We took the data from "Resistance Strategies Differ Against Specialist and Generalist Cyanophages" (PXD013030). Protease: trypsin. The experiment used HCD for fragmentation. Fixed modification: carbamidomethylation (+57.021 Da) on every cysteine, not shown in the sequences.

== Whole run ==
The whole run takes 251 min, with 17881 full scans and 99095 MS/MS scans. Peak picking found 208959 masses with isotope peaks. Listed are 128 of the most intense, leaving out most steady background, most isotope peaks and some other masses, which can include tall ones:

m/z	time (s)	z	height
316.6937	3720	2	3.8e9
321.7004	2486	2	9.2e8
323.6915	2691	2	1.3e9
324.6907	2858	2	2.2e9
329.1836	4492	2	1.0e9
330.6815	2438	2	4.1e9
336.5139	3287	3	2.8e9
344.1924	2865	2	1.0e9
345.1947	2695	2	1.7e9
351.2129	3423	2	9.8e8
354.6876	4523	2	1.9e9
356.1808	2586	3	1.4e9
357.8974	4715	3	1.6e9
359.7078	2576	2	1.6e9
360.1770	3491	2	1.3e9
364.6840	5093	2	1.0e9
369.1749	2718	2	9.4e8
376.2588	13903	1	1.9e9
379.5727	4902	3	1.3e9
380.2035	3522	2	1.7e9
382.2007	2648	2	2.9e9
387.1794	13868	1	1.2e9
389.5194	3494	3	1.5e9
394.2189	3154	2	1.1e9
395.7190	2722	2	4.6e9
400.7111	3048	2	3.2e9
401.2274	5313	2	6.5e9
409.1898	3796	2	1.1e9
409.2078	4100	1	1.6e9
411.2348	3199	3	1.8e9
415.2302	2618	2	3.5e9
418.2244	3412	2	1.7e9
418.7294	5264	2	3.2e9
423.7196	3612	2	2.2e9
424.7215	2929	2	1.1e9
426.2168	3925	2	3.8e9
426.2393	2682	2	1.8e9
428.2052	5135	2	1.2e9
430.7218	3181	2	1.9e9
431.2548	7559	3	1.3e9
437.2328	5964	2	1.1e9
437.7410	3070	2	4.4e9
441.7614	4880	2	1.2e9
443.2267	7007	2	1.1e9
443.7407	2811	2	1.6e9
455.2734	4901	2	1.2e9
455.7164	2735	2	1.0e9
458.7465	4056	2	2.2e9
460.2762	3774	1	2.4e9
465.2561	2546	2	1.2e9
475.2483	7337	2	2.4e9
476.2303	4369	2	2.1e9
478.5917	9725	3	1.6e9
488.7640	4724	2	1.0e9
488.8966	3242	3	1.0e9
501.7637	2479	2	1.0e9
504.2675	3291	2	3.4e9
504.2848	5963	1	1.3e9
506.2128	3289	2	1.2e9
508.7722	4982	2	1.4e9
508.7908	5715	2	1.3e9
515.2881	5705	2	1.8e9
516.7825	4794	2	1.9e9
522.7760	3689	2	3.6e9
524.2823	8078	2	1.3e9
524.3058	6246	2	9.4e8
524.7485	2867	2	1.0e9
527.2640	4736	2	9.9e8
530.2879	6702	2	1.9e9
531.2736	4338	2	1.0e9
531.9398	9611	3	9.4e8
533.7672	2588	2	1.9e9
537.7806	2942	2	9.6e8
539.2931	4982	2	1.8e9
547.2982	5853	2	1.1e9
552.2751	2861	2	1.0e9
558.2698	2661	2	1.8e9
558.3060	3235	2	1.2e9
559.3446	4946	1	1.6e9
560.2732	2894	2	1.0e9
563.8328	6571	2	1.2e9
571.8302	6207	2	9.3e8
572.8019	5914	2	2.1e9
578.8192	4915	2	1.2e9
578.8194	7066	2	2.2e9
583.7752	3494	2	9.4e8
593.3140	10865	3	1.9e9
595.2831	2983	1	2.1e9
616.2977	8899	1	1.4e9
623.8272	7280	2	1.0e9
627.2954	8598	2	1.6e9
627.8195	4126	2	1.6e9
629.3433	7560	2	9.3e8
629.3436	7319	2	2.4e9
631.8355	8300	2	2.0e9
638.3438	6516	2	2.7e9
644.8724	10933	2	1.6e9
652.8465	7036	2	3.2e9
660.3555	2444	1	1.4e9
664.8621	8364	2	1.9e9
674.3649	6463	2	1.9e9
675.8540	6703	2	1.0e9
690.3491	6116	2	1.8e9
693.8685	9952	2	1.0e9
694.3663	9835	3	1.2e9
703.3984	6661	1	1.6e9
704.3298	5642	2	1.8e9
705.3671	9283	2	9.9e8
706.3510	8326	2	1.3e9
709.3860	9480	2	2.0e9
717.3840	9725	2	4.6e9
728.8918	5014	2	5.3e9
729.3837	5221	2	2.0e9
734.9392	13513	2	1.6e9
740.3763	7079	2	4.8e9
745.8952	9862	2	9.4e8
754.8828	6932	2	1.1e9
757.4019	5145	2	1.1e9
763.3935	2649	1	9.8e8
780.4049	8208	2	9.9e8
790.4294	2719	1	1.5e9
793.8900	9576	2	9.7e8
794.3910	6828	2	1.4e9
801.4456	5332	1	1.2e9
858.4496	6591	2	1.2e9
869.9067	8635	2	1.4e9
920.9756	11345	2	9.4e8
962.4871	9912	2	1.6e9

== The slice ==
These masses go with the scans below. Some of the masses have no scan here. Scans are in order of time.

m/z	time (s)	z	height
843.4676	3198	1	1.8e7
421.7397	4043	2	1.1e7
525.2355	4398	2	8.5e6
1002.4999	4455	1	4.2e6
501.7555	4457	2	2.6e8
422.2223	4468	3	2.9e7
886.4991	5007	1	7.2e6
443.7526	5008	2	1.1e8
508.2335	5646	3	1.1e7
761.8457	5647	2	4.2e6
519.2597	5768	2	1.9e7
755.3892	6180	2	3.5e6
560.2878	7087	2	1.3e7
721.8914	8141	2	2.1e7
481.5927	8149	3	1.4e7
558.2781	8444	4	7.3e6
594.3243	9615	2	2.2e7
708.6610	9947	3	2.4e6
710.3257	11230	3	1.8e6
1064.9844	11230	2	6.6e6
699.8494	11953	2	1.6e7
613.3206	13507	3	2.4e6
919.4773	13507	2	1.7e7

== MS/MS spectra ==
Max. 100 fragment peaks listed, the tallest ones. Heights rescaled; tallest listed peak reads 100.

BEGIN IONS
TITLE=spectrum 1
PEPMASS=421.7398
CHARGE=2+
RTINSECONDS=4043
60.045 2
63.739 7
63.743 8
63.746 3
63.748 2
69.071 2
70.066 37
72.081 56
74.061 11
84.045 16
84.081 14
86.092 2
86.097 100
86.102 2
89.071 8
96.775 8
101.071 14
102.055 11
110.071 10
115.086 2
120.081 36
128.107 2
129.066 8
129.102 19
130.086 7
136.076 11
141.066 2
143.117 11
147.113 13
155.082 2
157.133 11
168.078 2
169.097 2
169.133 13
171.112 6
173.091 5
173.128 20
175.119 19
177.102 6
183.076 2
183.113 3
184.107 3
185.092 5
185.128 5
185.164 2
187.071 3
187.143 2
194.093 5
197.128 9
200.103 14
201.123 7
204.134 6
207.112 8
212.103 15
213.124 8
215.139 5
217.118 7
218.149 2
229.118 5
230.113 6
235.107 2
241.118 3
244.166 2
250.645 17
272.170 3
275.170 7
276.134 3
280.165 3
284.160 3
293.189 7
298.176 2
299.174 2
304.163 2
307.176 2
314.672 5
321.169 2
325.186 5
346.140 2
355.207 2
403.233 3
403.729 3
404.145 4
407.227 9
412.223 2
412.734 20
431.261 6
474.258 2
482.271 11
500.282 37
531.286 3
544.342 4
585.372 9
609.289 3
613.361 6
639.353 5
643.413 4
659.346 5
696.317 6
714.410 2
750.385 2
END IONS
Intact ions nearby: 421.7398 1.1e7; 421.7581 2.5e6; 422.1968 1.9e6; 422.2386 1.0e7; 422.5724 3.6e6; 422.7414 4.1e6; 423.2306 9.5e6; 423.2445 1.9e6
First choice: QTIPVER (confidence 99%)
Assignments: y1 175.119 | y2 304.163 | y3 403.233 | y4 500.282 | y4^2 250.645 | y5 613.361 | y6 714.410 | b2 230.113 | y4-18 482.271 | b2-18 212.103 | b3-18 325.186 | a1 101.071 | precursor-18^2 412.734 | int. PV-28 169.133 | int. TI-28 187.143 | int. PV 197.128 | int. VE-28 201.123 | int. TI 215.139 | int. VE 229.118 | Imm-P 70.066 | Imm-V 72.081 | Imm-T 74.061 | Imm-E-18 84.045 | Imm-L/I 86.097 | Imm-E 102.055

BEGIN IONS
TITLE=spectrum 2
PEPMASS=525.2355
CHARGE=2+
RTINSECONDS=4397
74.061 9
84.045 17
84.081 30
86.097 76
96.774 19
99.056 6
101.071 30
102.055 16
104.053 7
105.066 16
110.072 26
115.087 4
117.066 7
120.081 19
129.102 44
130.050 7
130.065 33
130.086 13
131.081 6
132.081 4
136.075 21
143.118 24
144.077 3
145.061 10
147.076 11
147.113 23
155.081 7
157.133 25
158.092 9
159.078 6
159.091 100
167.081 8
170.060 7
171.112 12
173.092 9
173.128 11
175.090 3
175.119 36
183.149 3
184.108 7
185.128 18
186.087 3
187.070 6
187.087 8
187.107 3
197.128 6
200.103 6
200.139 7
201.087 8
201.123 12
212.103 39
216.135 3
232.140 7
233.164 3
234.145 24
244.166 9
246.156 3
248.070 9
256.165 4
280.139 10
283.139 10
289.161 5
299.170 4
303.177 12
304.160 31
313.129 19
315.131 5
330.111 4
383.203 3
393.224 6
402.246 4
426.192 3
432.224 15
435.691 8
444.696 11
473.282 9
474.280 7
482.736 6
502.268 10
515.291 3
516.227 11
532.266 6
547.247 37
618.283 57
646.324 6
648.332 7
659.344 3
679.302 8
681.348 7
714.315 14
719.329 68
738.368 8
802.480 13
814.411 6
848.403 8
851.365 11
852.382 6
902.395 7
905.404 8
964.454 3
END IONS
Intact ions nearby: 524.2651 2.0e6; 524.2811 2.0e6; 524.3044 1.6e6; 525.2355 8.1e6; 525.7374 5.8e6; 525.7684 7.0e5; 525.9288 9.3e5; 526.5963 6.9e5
First choice: GSWTADEAGR (confidence 99%)
Assignments: y1 175.119 | y2 232.140 | y3 303.177 | y4 432.224 | y5 547.247 | y6 618.283 | y7 719.329 | y8 905.404 | b2 145.061 | y1-17 158.092 | y8-17^2 444.696 | b3-18 313.129 | a2 117.066 | precursor-18^2 516.227 | Imm-T 74.061 | Imm-E-18 84.045 | Imm-E 102.055 | Imm-W 159.091

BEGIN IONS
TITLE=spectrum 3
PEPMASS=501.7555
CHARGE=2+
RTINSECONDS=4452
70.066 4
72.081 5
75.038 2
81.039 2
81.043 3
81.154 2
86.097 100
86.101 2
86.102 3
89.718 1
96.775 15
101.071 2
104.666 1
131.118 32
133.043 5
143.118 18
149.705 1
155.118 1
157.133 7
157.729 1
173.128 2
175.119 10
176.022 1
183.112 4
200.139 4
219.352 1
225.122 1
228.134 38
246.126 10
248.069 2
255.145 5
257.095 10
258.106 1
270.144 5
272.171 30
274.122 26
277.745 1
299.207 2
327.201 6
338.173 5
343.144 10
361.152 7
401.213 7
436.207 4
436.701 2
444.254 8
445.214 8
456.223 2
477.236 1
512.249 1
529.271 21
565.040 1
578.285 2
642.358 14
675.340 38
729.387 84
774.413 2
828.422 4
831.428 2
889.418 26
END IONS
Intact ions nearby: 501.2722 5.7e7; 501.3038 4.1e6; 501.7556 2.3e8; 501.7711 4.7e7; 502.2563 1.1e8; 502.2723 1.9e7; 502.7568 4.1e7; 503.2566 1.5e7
First choice: ICSIQEPR (confidence 99%)
Assignments: y1 175.119 | y2 272.171 | y3 401.213 | y4 529.271 | y5 642.358 | y6 729.387 | y7 889.418 | y7^2 445.214 | b2 274.122 | b3 361.152 | y2-17 255.145 | y4-17 512.249 | y7-18^2 436.207 | y7-17^2 436.701 | b3-18 343.144 | b4-18 456.223 | a2 246.126 | int. CS 248.069 | int. QE 258.106 | Imm-P 70.066 | Imm-L/I 86.097 | Imm-Q 101.071 | Imm-C(cam) 133.043

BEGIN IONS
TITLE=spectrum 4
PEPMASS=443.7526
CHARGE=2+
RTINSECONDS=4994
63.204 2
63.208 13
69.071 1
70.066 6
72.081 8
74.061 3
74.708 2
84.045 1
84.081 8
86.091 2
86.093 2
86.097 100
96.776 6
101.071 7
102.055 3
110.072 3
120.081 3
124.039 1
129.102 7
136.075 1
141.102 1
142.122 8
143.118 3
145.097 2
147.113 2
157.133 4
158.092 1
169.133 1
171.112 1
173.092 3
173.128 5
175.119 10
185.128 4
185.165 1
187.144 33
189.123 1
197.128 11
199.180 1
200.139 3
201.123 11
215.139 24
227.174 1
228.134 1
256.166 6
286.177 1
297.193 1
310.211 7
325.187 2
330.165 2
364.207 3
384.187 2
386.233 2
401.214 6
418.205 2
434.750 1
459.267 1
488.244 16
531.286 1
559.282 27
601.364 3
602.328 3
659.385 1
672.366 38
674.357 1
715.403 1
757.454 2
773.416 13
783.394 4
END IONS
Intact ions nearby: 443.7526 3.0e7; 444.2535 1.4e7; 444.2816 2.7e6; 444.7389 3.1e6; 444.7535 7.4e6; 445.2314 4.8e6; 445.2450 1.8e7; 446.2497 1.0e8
First choice: ITLASPER (confidence 99%)
Assignments: y1 175.119 | y3 401.214 | y4 488.244 | y5 559.282 | y6 672.366 | y7 773.416 | b2 215.139 | y1-17 158.092 | y3-17 384.187 | b2-18 197.128 | b3-18 310.211 | a2 187.144 | precursor-18^2 434.750 | int. LA-28 157.133 | int. LA 185.128 | int. TLA 286.177 | Imm-P 70.066 | Imm-T 74.061 | Imm-E-18 84.045 | Imm-L/I 86.097 | Imm-E 102.055

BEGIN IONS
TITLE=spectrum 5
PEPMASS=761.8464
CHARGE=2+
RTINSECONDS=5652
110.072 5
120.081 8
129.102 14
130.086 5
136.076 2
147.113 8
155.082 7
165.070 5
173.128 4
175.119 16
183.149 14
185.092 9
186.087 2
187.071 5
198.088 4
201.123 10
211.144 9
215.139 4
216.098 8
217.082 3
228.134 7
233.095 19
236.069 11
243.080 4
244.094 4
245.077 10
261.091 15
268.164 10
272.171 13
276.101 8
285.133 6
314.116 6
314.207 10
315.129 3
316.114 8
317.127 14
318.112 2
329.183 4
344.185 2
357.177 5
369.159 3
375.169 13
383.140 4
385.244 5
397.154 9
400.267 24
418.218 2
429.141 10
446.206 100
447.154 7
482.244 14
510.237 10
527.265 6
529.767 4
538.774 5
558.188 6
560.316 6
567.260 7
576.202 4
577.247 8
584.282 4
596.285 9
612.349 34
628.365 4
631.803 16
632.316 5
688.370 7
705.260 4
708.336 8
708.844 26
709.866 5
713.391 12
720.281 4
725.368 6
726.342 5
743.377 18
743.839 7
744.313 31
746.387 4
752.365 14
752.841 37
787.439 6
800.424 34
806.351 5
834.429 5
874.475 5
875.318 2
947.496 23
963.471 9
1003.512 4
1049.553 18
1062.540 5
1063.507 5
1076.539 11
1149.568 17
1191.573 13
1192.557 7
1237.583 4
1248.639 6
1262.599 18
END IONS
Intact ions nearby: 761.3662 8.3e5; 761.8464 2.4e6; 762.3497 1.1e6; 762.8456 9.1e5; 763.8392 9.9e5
First choice: EMADEFSTPDKPR (confidence 99%)
Assignments: y1 175.119 | y2 272.171 | y3 400.267 | y5 612.349 | y6 713.391 | y7 800.424 | y8 947.496 | y9 1076.539 | y9^2 538.774 | y10 1191.573 | y10^2 596.285 | y11 1262.599 | y11^2 631.803 | b2 261.091 | b4 447.154 | b5 576.202 | y9-18^2 529.767 | b2-18 243.080 | b3-18 314.116 | b4-18 429.141 | b5-18 558.188 | b6-18 705.260 | a2 233.095 | precursor-18^2 752.841 | int. ADE 316.114 | int. MAD 318.112 | Imm-F 120.081

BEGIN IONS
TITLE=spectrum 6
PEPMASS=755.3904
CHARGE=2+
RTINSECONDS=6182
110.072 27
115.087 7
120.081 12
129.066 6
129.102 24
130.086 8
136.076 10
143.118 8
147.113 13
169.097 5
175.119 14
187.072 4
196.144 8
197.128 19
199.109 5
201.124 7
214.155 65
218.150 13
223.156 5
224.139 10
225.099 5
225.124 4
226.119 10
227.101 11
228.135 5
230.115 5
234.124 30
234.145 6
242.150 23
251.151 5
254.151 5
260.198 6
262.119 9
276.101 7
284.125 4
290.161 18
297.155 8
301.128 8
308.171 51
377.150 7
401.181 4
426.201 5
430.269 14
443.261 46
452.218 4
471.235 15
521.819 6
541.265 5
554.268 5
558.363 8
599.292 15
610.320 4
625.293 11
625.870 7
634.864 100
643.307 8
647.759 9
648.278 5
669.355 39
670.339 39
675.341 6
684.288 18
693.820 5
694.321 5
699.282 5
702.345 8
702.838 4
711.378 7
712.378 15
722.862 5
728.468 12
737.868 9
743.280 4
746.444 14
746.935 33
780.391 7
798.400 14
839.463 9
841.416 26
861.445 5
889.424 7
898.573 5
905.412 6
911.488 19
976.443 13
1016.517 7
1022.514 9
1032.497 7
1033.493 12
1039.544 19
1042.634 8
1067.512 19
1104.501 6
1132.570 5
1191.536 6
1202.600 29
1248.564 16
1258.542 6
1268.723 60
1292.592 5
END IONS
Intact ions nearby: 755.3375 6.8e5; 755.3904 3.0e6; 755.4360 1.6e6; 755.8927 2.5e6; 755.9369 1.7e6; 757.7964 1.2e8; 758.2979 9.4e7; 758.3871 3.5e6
First choice: GLHYQLEPEPQAK (confidence 99%)
Assignments: y1 147.113 | y2 218.150 | y4 443.261 | y6 669.355 | y7 798.400 | y8 911.488 | y9 1039.544 | y10 1202.600 | y11^2 670.339 | b3 308.171 | b4 471.235 | b5 599.292 | b6 712.378 | b7 841.416 | b9 1067.512 | y1-18 129.102 | y1-17 130.086 | y2-17 201.124 | y7-18 780.391 | y9-17 1022.514 | b3-18 290.161 | a2 143.118 | int. PQA 297.155 | int. EPQA 426.201 | Imm-H 110.072 | Imm-Y 136.076

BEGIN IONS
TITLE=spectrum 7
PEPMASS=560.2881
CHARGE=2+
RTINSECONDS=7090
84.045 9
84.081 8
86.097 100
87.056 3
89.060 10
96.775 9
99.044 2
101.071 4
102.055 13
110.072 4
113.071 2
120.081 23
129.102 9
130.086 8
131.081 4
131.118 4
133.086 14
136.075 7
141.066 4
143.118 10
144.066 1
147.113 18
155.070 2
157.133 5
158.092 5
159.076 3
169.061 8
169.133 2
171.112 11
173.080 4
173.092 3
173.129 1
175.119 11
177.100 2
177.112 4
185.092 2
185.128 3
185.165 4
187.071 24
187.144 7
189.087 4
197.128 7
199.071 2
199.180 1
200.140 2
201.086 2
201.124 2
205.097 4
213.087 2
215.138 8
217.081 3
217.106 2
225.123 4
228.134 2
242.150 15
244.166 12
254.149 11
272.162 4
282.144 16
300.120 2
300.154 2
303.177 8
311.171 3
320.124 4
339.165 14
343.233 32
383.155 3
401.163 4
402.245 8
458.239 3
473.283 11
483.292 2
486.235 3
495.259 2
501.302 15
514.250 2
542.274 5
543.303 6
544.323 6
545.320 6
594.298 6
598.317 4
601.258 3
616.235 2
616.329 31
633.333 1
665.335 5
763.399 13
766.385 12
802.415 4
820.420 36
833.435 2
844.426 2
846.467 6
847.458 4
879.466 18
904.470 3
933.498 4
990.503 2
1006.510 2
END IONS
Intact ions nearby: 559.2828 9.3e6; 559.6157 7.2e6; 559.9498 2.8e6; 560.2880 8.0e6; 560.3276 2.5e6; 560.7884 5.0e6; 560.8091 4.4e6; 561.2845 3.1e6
First choice: EGLGFDGTPVK (confidence 99%)
Assignments: y1 147.113 | y3 343.233 | y5 501.302 | y6 616.329 | y7 763.399 | y8 820.420 | y9 933.498 | b2 187.071 | b3 300.154 | y1-18 129.102 | y1-17 130.086 | y5-18 483.292 | y5-18^2 242.150 | y6-18 598.317 | y8-18 802.415 | b2-18 169.061 | b3-18 282.144 | b4-18 339.165 | b5-18 486.235 | b6-18 601.258 | a1 102.055 | a2 159.076 | a3 272.162 | int. GL-28 143.118 | int. PV-28 169.133 | int. GL 171.112 | int. GF-28 177.100 | int. PV 197.128 | int. GF 205.097 | int. GLG 228.134 | int. GFD 320.124 | Imm-E-18 84.045 | Imm-K-17 84.081 | Imm-L/I 86.097 | Imm-F 120.081
Apparently also in the isolation window: DTTTIVAEGNEAAVGAR (3+, m/z 558.95): y1 175.119 | b2 217.081 | y3 303.177 | y4 402.245 | y5 473.283 | y6 544.323 | y9 844.426

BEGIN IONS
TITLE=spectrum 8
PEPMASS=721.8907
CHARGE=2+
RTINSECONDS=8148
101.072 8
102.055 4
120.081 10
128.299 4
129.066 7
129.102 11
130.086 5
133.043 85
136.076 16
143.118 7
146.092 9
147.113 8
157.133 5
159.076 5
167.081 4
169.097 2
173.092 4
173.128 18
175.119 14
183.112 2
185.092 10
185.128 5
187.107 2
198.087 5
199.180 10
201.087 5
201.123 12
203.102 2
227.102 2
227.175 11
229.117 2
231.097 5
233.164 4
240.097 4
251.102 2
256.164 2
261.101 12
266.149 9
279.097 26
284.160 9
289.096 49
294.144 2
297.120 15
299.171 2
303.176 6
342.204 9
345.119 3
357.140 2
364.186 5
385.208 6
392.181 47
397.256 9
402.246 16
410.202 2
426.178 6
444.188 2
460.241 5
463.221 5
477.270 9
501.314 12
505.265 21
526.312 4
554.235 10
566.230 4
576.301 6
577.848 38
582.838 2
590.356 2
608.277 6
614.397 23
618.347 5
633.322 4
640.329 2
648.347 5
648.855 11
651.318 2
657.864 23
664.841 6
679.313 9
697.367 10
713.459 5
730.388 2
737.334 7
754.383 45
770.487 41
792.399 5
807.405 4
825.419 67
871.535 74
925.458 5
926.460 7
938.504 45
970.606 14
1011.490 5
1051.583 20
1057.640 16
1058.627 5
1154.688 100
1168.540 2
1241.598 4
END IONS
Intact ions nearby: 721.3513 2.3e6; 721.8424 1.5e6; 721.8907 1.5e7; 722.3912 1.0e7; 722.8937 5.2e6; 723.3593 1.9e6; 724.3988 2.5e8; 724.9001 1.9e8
First choice: YDILLAGGQDHLK (confidence 90%)
Assignments: y1 147.113 | y3 397.256 | y6 697.367 | y7 754.383 | y8 825.419 | y9 938.504 | y10 1051.583 | y11^2 582.838 | b2 279.097 | b3 392.181 | b4 505.265 | b5 618.347 | y1-18 129.102 | y1-17 130.086 | y8-18 807.405 | a2 251.102 | a3 364.186 | a4 477.270 | a5 590.356 | int. LAGG 299.171 | int. DIL 342.204 | Imm-Q 101.072 | Imm-Y 136.076

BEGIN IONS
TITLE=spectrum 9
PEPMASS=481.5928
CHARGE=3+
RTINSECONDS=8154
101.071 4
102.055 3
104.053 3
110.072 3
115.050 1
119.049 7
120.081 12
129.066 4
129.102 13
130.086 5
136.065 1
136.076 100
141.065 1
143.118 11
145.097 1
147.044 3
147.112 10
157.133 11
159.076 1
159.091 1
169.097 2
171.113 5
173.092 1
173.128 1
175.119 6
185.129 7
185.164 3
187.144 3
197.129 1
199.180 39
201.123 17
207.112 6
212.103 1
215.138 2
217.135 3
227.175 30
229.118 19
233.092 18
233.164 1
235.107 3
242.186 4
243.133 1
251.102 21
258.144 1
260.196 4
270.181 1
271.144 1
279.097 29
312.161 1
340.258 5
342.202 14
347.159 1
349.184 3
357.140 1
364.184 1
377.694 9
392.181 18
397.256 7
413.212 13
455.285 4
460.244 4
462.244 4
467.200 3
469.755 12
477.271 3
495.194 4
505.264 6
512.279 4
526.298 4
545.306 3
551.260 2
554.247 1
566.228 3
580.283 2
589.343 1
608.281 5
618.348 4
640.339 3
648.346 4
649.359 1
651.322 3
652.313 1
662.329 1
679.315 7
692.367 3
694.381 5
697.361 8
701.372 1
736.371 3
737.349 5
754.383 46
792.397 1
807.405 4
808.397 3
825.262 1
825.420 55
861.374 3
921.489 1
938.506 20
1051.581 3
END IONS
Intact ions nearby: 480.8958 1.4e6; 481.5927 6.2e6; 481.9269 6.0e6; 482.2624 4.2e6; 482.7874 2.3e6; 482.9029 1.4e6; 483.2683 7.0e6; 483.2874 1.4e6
Same neutral mass as scan 8, at another charge and at about the same time. The peaks in common include scan 8's b5, y1, y3, y6, y7, y8, y9 and y10.
First choice: YDILLAGGQDHLK (confidence 99%)
Assignments: y1 147.112 | y2 260.196 | y3 397.256 | y4 512.279 | y5 640.339 | y6 697.361 | y6^2 349.184 | y7 754.383 | y7^2 377.694 | y8 825.420 | y8^2 413.212 | y9 938.506 | y9^2 469.755 | y10 1051.581 | y10^2 526.298 | b2 279.097 | b3 392.181 | b4 505.264 | b5 618.348 | y1-18 129.102 | y1-17 130.086 | y2-18 242.186 | y5-17^2 312.161 | y7-18 736.371 | y7-17 737.349 | y8-18 807.405 | y8-17 808.397 | a2 251.102 | a3 364.184 | a4 477.271 | int. GG 115.050 | int. AG 129.066 | int. LA-28 157.133 | int. LA 185.129 | int. IL-28 199.180 | int. DI-28 201.123 | int. IL 227.175 | int. DI 229.118 | int. ILL 340.258 | int. DIL 342.202 | int. DILL 455.285 | Imm-Q 101.071 | Imm-H 110.072 | Imm-Y 136.076

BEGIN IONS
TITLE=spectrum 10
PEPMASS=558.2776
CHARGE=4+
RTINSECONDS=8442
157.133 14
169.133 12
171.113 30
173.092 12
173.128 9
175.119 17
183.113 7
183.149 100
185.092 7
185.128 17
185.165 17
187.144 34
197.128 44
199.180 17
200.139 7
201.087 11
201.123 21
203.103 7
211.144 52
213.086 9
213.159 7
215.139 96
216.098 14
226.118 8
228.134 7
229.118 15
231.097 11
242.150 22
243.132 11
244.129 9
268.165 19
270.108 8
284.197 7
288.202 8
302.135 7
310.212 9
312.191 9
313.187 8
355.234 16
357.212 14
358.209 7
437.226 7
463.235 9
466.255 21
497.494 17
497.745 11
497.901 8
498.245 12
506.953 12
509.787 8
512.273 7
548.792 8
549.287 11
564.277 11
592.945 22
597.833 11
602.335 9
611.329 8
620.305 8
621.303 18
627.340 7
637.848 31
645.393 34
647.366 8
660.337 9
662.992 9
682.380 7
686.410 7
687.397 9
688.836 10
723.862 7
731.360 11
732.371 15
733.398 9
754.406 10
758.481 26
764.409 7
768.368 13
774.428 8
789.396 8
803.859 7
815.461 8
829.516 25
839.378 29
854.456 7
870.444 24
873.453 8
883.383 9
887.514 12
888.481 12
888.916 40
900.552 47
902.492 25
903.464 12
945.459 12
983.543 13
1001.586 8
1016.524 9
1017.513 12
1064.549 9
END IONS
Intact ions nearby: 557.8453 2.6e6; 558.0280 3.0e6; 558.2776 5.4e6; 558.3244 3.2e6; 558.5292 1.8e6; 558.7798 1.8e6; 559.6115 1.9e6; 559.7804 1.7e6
First choice: EIPIVADDHVEKDFGTGCVK selected as M+1 (confidence 99%)
Assignments: y4 463.235 | y5 564.277 | y6 621.303 | y7 768.368 | y11^2 620.305 | y12^2 688.836 | y13^3 497.901 | y14^2 803.859 | y15^2 839.378 | y16^2 888.916 | y16^3 592.945 | y17^2 945.459 | y18^3 662.992 | y18^4 497.494 | b2 243.132 | b13^2 731.360 | a2 215.139 | a3 312.191 | int. GTG 216.098 | int. IVA 284.197 | int. PIV 310.212 | int. VEK 357.212 | y18^4 M+1 497.745

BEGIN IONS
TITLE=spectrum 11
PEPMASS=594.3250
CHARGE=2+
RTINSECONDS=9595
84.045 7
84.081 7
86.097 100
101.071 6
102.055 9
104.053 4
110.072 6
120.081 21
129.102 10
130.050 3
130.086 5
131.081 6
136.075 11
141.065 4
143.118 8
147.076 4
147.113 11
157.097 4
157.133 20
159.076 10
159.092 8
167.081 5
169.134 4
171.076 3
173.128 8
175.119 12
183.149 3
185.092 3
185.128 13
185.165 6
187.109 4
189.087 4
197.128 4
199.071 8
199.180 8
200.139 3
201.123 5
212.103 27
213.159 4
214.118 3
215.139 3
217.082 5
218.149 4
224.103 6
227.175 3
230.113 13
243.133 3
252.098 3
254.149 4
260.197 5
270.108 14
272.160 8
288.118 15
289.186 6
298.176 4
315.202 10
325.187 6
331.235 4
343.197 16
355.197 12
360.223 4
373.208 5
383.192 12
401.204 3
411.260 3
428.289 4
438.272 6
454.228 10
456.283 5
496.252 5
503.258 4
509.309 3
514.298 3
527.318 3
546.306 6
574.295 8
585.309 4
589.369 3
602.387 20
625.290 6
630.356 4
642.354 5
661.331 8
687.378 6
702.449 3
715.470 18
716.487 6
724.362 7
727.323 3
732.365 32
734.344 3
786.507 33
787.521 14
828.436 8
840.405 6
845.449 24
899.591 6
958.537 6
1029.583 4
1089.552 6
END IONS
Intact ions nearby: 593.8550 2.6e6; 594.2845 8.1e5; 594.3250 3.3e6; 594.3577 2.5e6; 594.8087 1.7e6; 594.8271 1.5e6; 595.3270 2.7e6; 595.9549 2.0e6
First choice: ASALLADWAAAK (confidence 99%)
Assignments: y1 147.113 | y2 218.149 | y3 289.186 | y4 360.223 | y5 546.306 | y6 661.331 | y7 732.365 | y8 845.449 | y9 958.537 | b2 159.076 | b3 230.113 | b4 343.197 | b5 456.283 | b6 527.318 | y1-18 129.102 | y1-17 130.086 | y2-18 200.139 | y2-17 201.123 | y3-17 272.160 | b2-18 141.065 | b3-18 212.103 | b4-18 325.187 | b5-18 438.272 | b6-18 509.309 | a2 131.081 | a4 315.202 | a5 428.289 | int. AL-28 157.133 | int. AL 185.128 | int. LL-28 199.180 | int. AAA 214.118 | int. LL 227.175 | Imm-K-17 84.081 | Imm-L/I 86.097 | Imm-W 159.092

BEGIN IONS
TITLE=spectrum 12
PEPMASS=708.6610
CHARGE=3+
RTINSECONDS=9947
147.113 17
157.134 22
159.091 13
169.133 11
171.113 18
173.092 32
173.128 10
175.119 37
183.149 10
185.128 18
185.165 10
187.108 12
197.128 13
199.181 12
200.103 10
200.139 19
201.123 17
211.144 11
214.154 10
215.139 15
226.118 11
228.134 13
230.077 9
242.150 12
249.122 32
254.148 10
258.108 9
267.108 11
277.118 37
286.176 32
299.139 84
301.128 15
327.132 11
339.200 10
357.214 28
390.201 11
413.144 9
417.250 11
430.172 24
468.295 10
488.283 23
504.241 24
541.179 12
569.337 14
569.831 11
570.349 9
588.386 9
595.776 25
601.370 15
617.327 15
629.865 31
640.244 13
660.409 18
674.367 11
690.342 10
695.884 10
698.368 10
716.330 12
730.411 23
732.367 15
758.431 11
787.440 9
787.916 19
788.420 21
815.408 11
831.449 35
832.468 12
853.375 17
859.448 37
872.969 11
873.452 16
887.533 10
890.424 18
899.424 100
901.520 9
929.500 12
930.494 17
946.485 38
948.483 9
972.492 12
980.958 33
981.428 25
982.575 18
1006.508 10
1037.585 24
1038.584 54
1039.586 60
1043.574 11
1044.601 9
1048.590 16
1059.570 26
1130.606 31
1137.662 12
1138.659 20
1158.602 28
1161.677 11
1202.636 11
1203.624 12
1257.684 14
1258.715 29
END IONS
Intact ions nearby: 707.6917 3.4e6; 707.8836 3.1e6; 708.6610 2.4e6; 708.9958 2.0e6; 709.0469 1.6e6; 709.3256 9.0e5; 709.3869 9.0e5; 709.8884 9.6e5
First choice: YYGGCEHVDAIEELAIER (confidence 99%)
Assignments: y1 175.119 | y3 417.250 | y4 488.283 | y5 601.370 | y6 730.411 | y7 859.448 | y9 1043.574 | y10 1158.602 | y11 1257.684 | y16^2 899.424 | y17^2 980.958 | b2 327.132 | y16-18^2 890.424 | a2 299.139

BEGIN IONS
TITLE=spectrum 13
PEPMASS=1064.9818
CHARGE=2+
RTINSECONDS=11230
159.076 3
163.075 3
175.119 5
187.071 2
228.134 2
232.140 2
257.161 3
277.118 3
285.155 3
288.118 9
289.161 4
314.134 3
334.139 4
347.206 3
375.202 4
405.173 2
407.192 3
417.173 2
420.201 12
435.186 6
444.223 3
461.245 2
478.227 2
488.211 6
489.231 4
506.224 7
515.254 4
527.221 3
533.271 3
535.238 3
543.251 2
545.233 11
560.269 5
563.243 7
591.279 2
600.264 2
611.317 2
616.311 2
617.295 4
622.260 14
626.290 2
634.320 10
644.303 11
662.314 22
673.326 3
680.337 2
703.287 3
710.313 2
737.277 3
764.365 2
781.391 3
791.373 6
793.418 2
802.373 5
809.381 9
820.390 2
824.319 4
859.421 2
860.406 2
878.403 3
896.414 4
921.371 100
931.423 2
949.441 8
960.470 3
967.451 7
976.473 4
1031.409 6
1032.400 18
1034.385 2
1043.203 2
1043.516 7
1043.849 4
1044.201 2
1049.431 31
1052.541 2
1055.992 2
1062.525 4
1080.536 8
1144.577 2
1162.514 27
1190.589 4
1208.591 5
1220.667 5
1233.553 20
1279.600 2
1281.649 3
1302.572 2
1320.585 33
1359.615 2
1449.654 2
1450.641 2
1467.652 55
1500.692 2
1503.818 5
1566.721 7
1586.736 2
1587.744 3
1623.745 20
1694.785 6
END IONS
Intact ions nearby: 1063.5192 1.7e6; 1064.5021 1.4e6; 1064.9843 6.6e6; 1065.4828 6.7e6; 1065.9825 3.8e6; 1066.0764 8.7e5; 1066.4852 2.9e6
First choice: TGEFAGVFSAIQPSDSDMGGR (confidence 99%)
Assignments: y1 175.119 | y2 232.140 | y3 289.161 | y4 420.201 | y6 622.260 | y8 824.319 | y9 921.371 | y10 1049.431 | y11 1162.514 | y12 1233.553 | y13 1320.585 | y14 1467.652 | y15 1566.721 | y16 1623.745 | y17 1694.785 | b2 159.076 | b3 288.118 | b4 435.186 | b5 506.224 | b6 563.243 | b7 662.314 | b8 809.381 | b9 896.414 | b10 967.451 | b11 1080.536 | b12 1208.591 | y10-17 1032.400 | y13-18 1302.572 | y14-18 1449.654 | b4-18 417.173 | b5-18 488.211 | b6-18 545.233 | b7-18 644.303 | b8-18 791.373 | b9-18 878.403 | b10-18 949.441 | b11-18 1062.525 | b12-18 1190.589 | a4 407.192 | a5 478.227 | a7 634.320 | a8 781.391 | a11 1052.541 | int. GE 187.071 | int. AGV 228.134 | int. EF 277.118 | int. GEF 334.139 | int. FAGV 375.202 | int. GEFA 405.173

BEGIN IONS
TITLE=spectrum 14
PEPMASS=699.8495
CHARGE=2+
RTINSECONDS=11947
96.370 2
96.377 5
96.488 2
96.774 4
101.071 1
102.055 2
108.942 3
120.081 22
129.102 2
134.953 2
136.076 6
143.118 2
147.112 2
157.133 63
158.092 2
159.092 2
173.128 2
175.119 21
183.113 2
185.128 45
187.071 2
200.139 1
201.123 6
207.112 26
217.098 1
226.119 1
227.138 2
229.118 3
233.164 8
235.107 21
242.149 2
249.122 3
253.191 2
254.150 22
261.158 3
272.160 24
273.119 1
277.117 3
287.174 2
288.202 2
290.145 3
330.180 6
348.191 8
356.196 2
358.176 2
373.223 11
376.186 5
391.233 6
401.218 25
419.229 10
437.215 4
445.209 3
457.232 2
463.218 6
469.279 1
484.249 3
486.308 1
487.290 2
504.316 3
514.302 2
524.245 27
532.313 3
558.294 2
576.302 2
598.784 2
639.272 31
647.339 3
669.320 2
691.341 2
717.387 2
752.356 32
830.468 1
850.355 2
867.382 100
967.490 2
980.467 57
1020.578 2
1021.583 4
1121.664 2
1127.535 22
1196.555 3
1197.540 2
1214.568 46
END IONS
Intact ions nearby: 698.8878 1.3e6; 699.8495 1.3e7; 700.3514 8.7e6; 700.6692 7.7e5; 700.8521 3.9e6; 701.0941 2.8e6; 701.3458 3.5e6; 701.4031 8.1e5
First choice: ALSFIDIDSFDR (confidence 99%)
Assignments: y1 175.119 | y2 290.145 | y3 437.215 | y4 524.245 | y5 639.272 | y6 752.356 | y7 867.382 | y8 980.467 | y9 1127.535 | y10 1214.568 | b2 185.128 | b3 272.160 | b4 419.229 | b5 532.313 | b6 647.339 | y1-17 158.092 | y2-17 273.119 | y7-17 850.355 | y10-18 1196.555 | y10-17 1197.540 | y10-18^2 598.784 | b3-18 254.150 | b4-18 401.218 | b5-18 514.302 | a2 157.133 | a4 391.233 | a5 504.316 | precursor-17^2 691.341 | int. LS-28 173.128 | int. LS-18 183.113 | int. LS 201.123 | int. SF-28 207.112 | int. SF-18 217.098 | int. ID 229.118 | int. FI-28 233.164 | int. SF 235.107 | int. FI 261.158 | int. LSF-18 330.180 | int. LSF 348.191 | int. FID 376.186 | int. IDID 457.232 | int. SFID 463.218 | Imm-F 120.081

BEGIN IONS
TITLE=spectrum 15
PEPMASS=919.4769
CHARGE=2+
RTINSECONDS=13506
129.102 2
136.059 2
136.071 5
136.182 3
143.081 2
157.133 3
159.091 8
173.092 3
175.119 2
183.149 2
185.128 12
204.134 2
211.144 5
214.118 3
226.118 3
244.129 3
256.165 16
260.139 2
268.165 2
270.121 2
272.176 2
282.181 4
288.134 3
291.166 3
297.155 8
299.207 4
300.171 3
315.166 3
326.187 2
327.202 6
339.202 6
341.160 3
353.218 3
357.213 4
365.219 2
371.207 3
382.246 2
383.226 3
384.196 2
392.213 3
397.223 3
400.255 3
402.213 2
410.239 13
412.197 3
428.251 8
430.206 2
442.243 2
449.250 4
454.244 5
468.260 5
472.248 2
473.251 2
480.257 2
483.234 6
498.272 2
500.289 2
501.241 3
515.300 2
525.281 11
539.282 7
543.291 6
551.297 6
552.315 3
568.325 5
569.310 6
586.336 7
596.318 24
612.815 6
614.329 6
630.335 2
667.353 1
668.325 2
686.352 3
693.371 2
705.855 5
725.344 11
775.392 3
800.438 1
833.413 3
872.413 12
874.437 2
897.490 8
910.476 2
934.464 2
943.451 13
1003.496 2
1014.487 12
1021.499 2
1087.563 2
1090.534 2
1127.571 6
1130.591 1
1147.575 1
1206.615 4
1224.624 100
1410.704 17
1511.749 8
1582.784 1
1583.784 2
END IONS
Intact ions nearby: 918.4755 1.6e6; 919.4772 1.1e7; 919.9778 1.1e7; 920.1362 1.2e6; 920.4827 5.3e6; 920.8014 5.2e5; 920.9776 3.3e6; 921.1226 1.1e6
First choice: LAAATWPLAAFGEFTSGK (confidence 99%)
Assignments: y2 204.134 | y3 291.166 | y4 392.213 | y5 539.282 | y6 668.325 | y7 725.344 | y8 872.413 | y9 943.451 | y10 1014.487 | y11 1127.571 | y12 1224.624 | y12^2 612.815 | y13 1410.704 | y13^2 705.855 | y14 1511.749 | y15 1582.784 | b2 185.128 | b3 256.165 | b4 327.202 | b5 428.251 | b6 614.329 | y1-18 129.102 | y12-18 1206.615 | b5-18 410.239 | b6-18 596.318 | b7-18 693.371 | a2 157.133 | a4 299.207 | a5 400.255 | a6 586.336 | precursor-18^2 910.476 | int. AA 143.081 | int. AT 173.092 | int. PL-28 183.149 | int. PL 211.144 | int. AAA 214.118 | int. AAT-18 226.118 | int. AAT 244.129 | int. TW-28 260.139 | int. TW-18 270.121 | int. PLA 282.181 | int. TW 288.134 | int. AAAT 315.166 | int. PLAA 353.218 | int. WPL 397.223 | int. AATW 430.206 | int. WPLA 468.260 | int. TWPL 498.272 | int. PLAAF 500.289 | Imm-W 159.091 | y15 M+1 1583.784

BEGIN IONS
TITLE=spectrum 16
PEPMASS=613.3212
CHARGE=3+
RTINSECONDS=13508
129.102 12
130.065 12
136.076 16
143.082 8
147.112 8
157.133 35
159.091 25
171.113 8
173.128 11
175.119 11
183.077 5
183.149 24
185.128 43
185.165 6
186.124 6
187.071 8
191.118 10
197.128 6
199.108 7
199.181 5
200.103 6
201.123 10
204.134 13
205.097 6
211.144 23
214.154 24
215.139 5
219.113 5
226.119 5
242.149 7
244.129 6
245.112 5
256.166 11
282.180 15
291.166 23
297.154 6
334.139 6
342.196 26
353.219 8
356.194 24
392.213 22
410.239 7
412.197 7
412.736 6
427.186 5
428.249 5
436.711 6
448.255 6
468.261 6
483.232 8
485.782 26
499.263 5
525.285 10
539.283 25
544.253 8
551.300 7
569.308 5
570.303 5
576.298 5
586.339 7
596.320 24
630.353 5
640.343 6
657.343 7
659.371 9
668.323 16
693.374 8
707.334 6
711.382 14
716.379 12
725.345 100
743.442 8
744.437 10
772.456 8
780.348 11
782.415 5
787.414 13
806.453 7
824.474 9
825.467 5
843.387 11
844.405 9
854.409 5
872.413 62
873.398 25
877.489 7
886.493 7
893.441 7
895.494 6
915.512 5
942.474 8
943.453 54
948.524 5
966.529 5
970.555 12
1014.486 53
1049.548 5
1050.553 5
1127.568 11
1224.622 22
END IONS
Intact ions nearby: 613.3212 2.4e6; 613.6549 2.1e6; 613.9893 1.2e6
Same neutral mass as scan 15, in a different charge state and at about the same time. Shared peaks include scan 15's y5, y6, y7, y8, y9, y10, y11 and y12.
First choice: LAAATWPLAAFGEFTSGK (confidence 99%)
Assignments: y1 147.112 | y2 204.134 | y3 291.166 | y4 392.213 | y5 539.283 | y6 668.323 | y7 725.345 | y8 872.413 | y8^2 436.711 | y9 943.453 | y10 1014.486 | y11 1127.568 | y12 1224.622 | b2 185.128 | b3 256.166 | b5 428.249 | b7 711.382 | b9 895.494 | b10 966.529 | y1-18 129.102 | y2-18 186.124 | y7-18 707.334 | y8-18 854.409 | b5-18 410.239 | b6-18 596.320 | b7-18 693.374 | b8-18 806.453 | b9-18 877.489 | b10-18 948.524 | a2 157.133 | int. AA 143.082 | int. PL-28 183.149 | int. GE 187.071 | int. AF-28 191.118 | int. FG 205.097 | int. PL 211.144 | int. AF 219.113 | int. AAT-18 226.119 | int. AAT 244.129 | int. PLA 282.180 | int. FGE 334.139 | int. PLAA 353.219 | int. WPLA 468.261 | Imm-W 159.091

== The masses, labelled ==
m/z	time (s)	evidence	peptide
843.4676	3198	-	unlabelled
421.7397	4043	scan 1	QTIPVER
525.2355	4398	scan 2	GSWTADEAGR
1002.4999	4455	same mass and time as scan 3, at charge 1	ICSIQEPR
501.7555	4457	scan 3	ICSIQEPR
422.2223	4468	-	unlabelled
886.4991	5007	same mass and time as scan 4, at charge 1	ITLASPER
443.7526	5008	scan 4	ITLASPER
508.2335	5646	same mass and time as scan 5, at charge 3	EMADEFSTPDKPR
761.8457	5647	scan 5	EMADEFSTPDKPR
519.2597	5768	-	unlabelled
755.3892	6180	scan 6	GLHYQLEPEPQAK
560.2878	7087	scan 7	EGLGFDGTPVK
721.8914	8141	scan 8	YDILLAGGQDHLK
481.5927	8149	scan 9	YDILLAGGQDHLK
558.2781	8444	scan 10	EIPIVADDHVEKDFGTGCVK selected as M+1
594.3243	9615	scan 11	ASALLADWAAAK
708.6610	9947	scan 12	YYGGCEHVDAIEELAIER
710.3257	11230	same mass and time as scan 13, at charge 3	TGEFAGVFSAIQPSDSDMGGR
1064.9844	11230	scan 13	TGEFAGVFSAIQPSDSDMGGR
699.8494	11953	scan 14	ALSFIDIDSFDR
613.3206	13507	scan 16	LAAATWPLAAFGEFTSGK
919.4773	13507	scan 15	LAAATWPLAAFGEFTSGK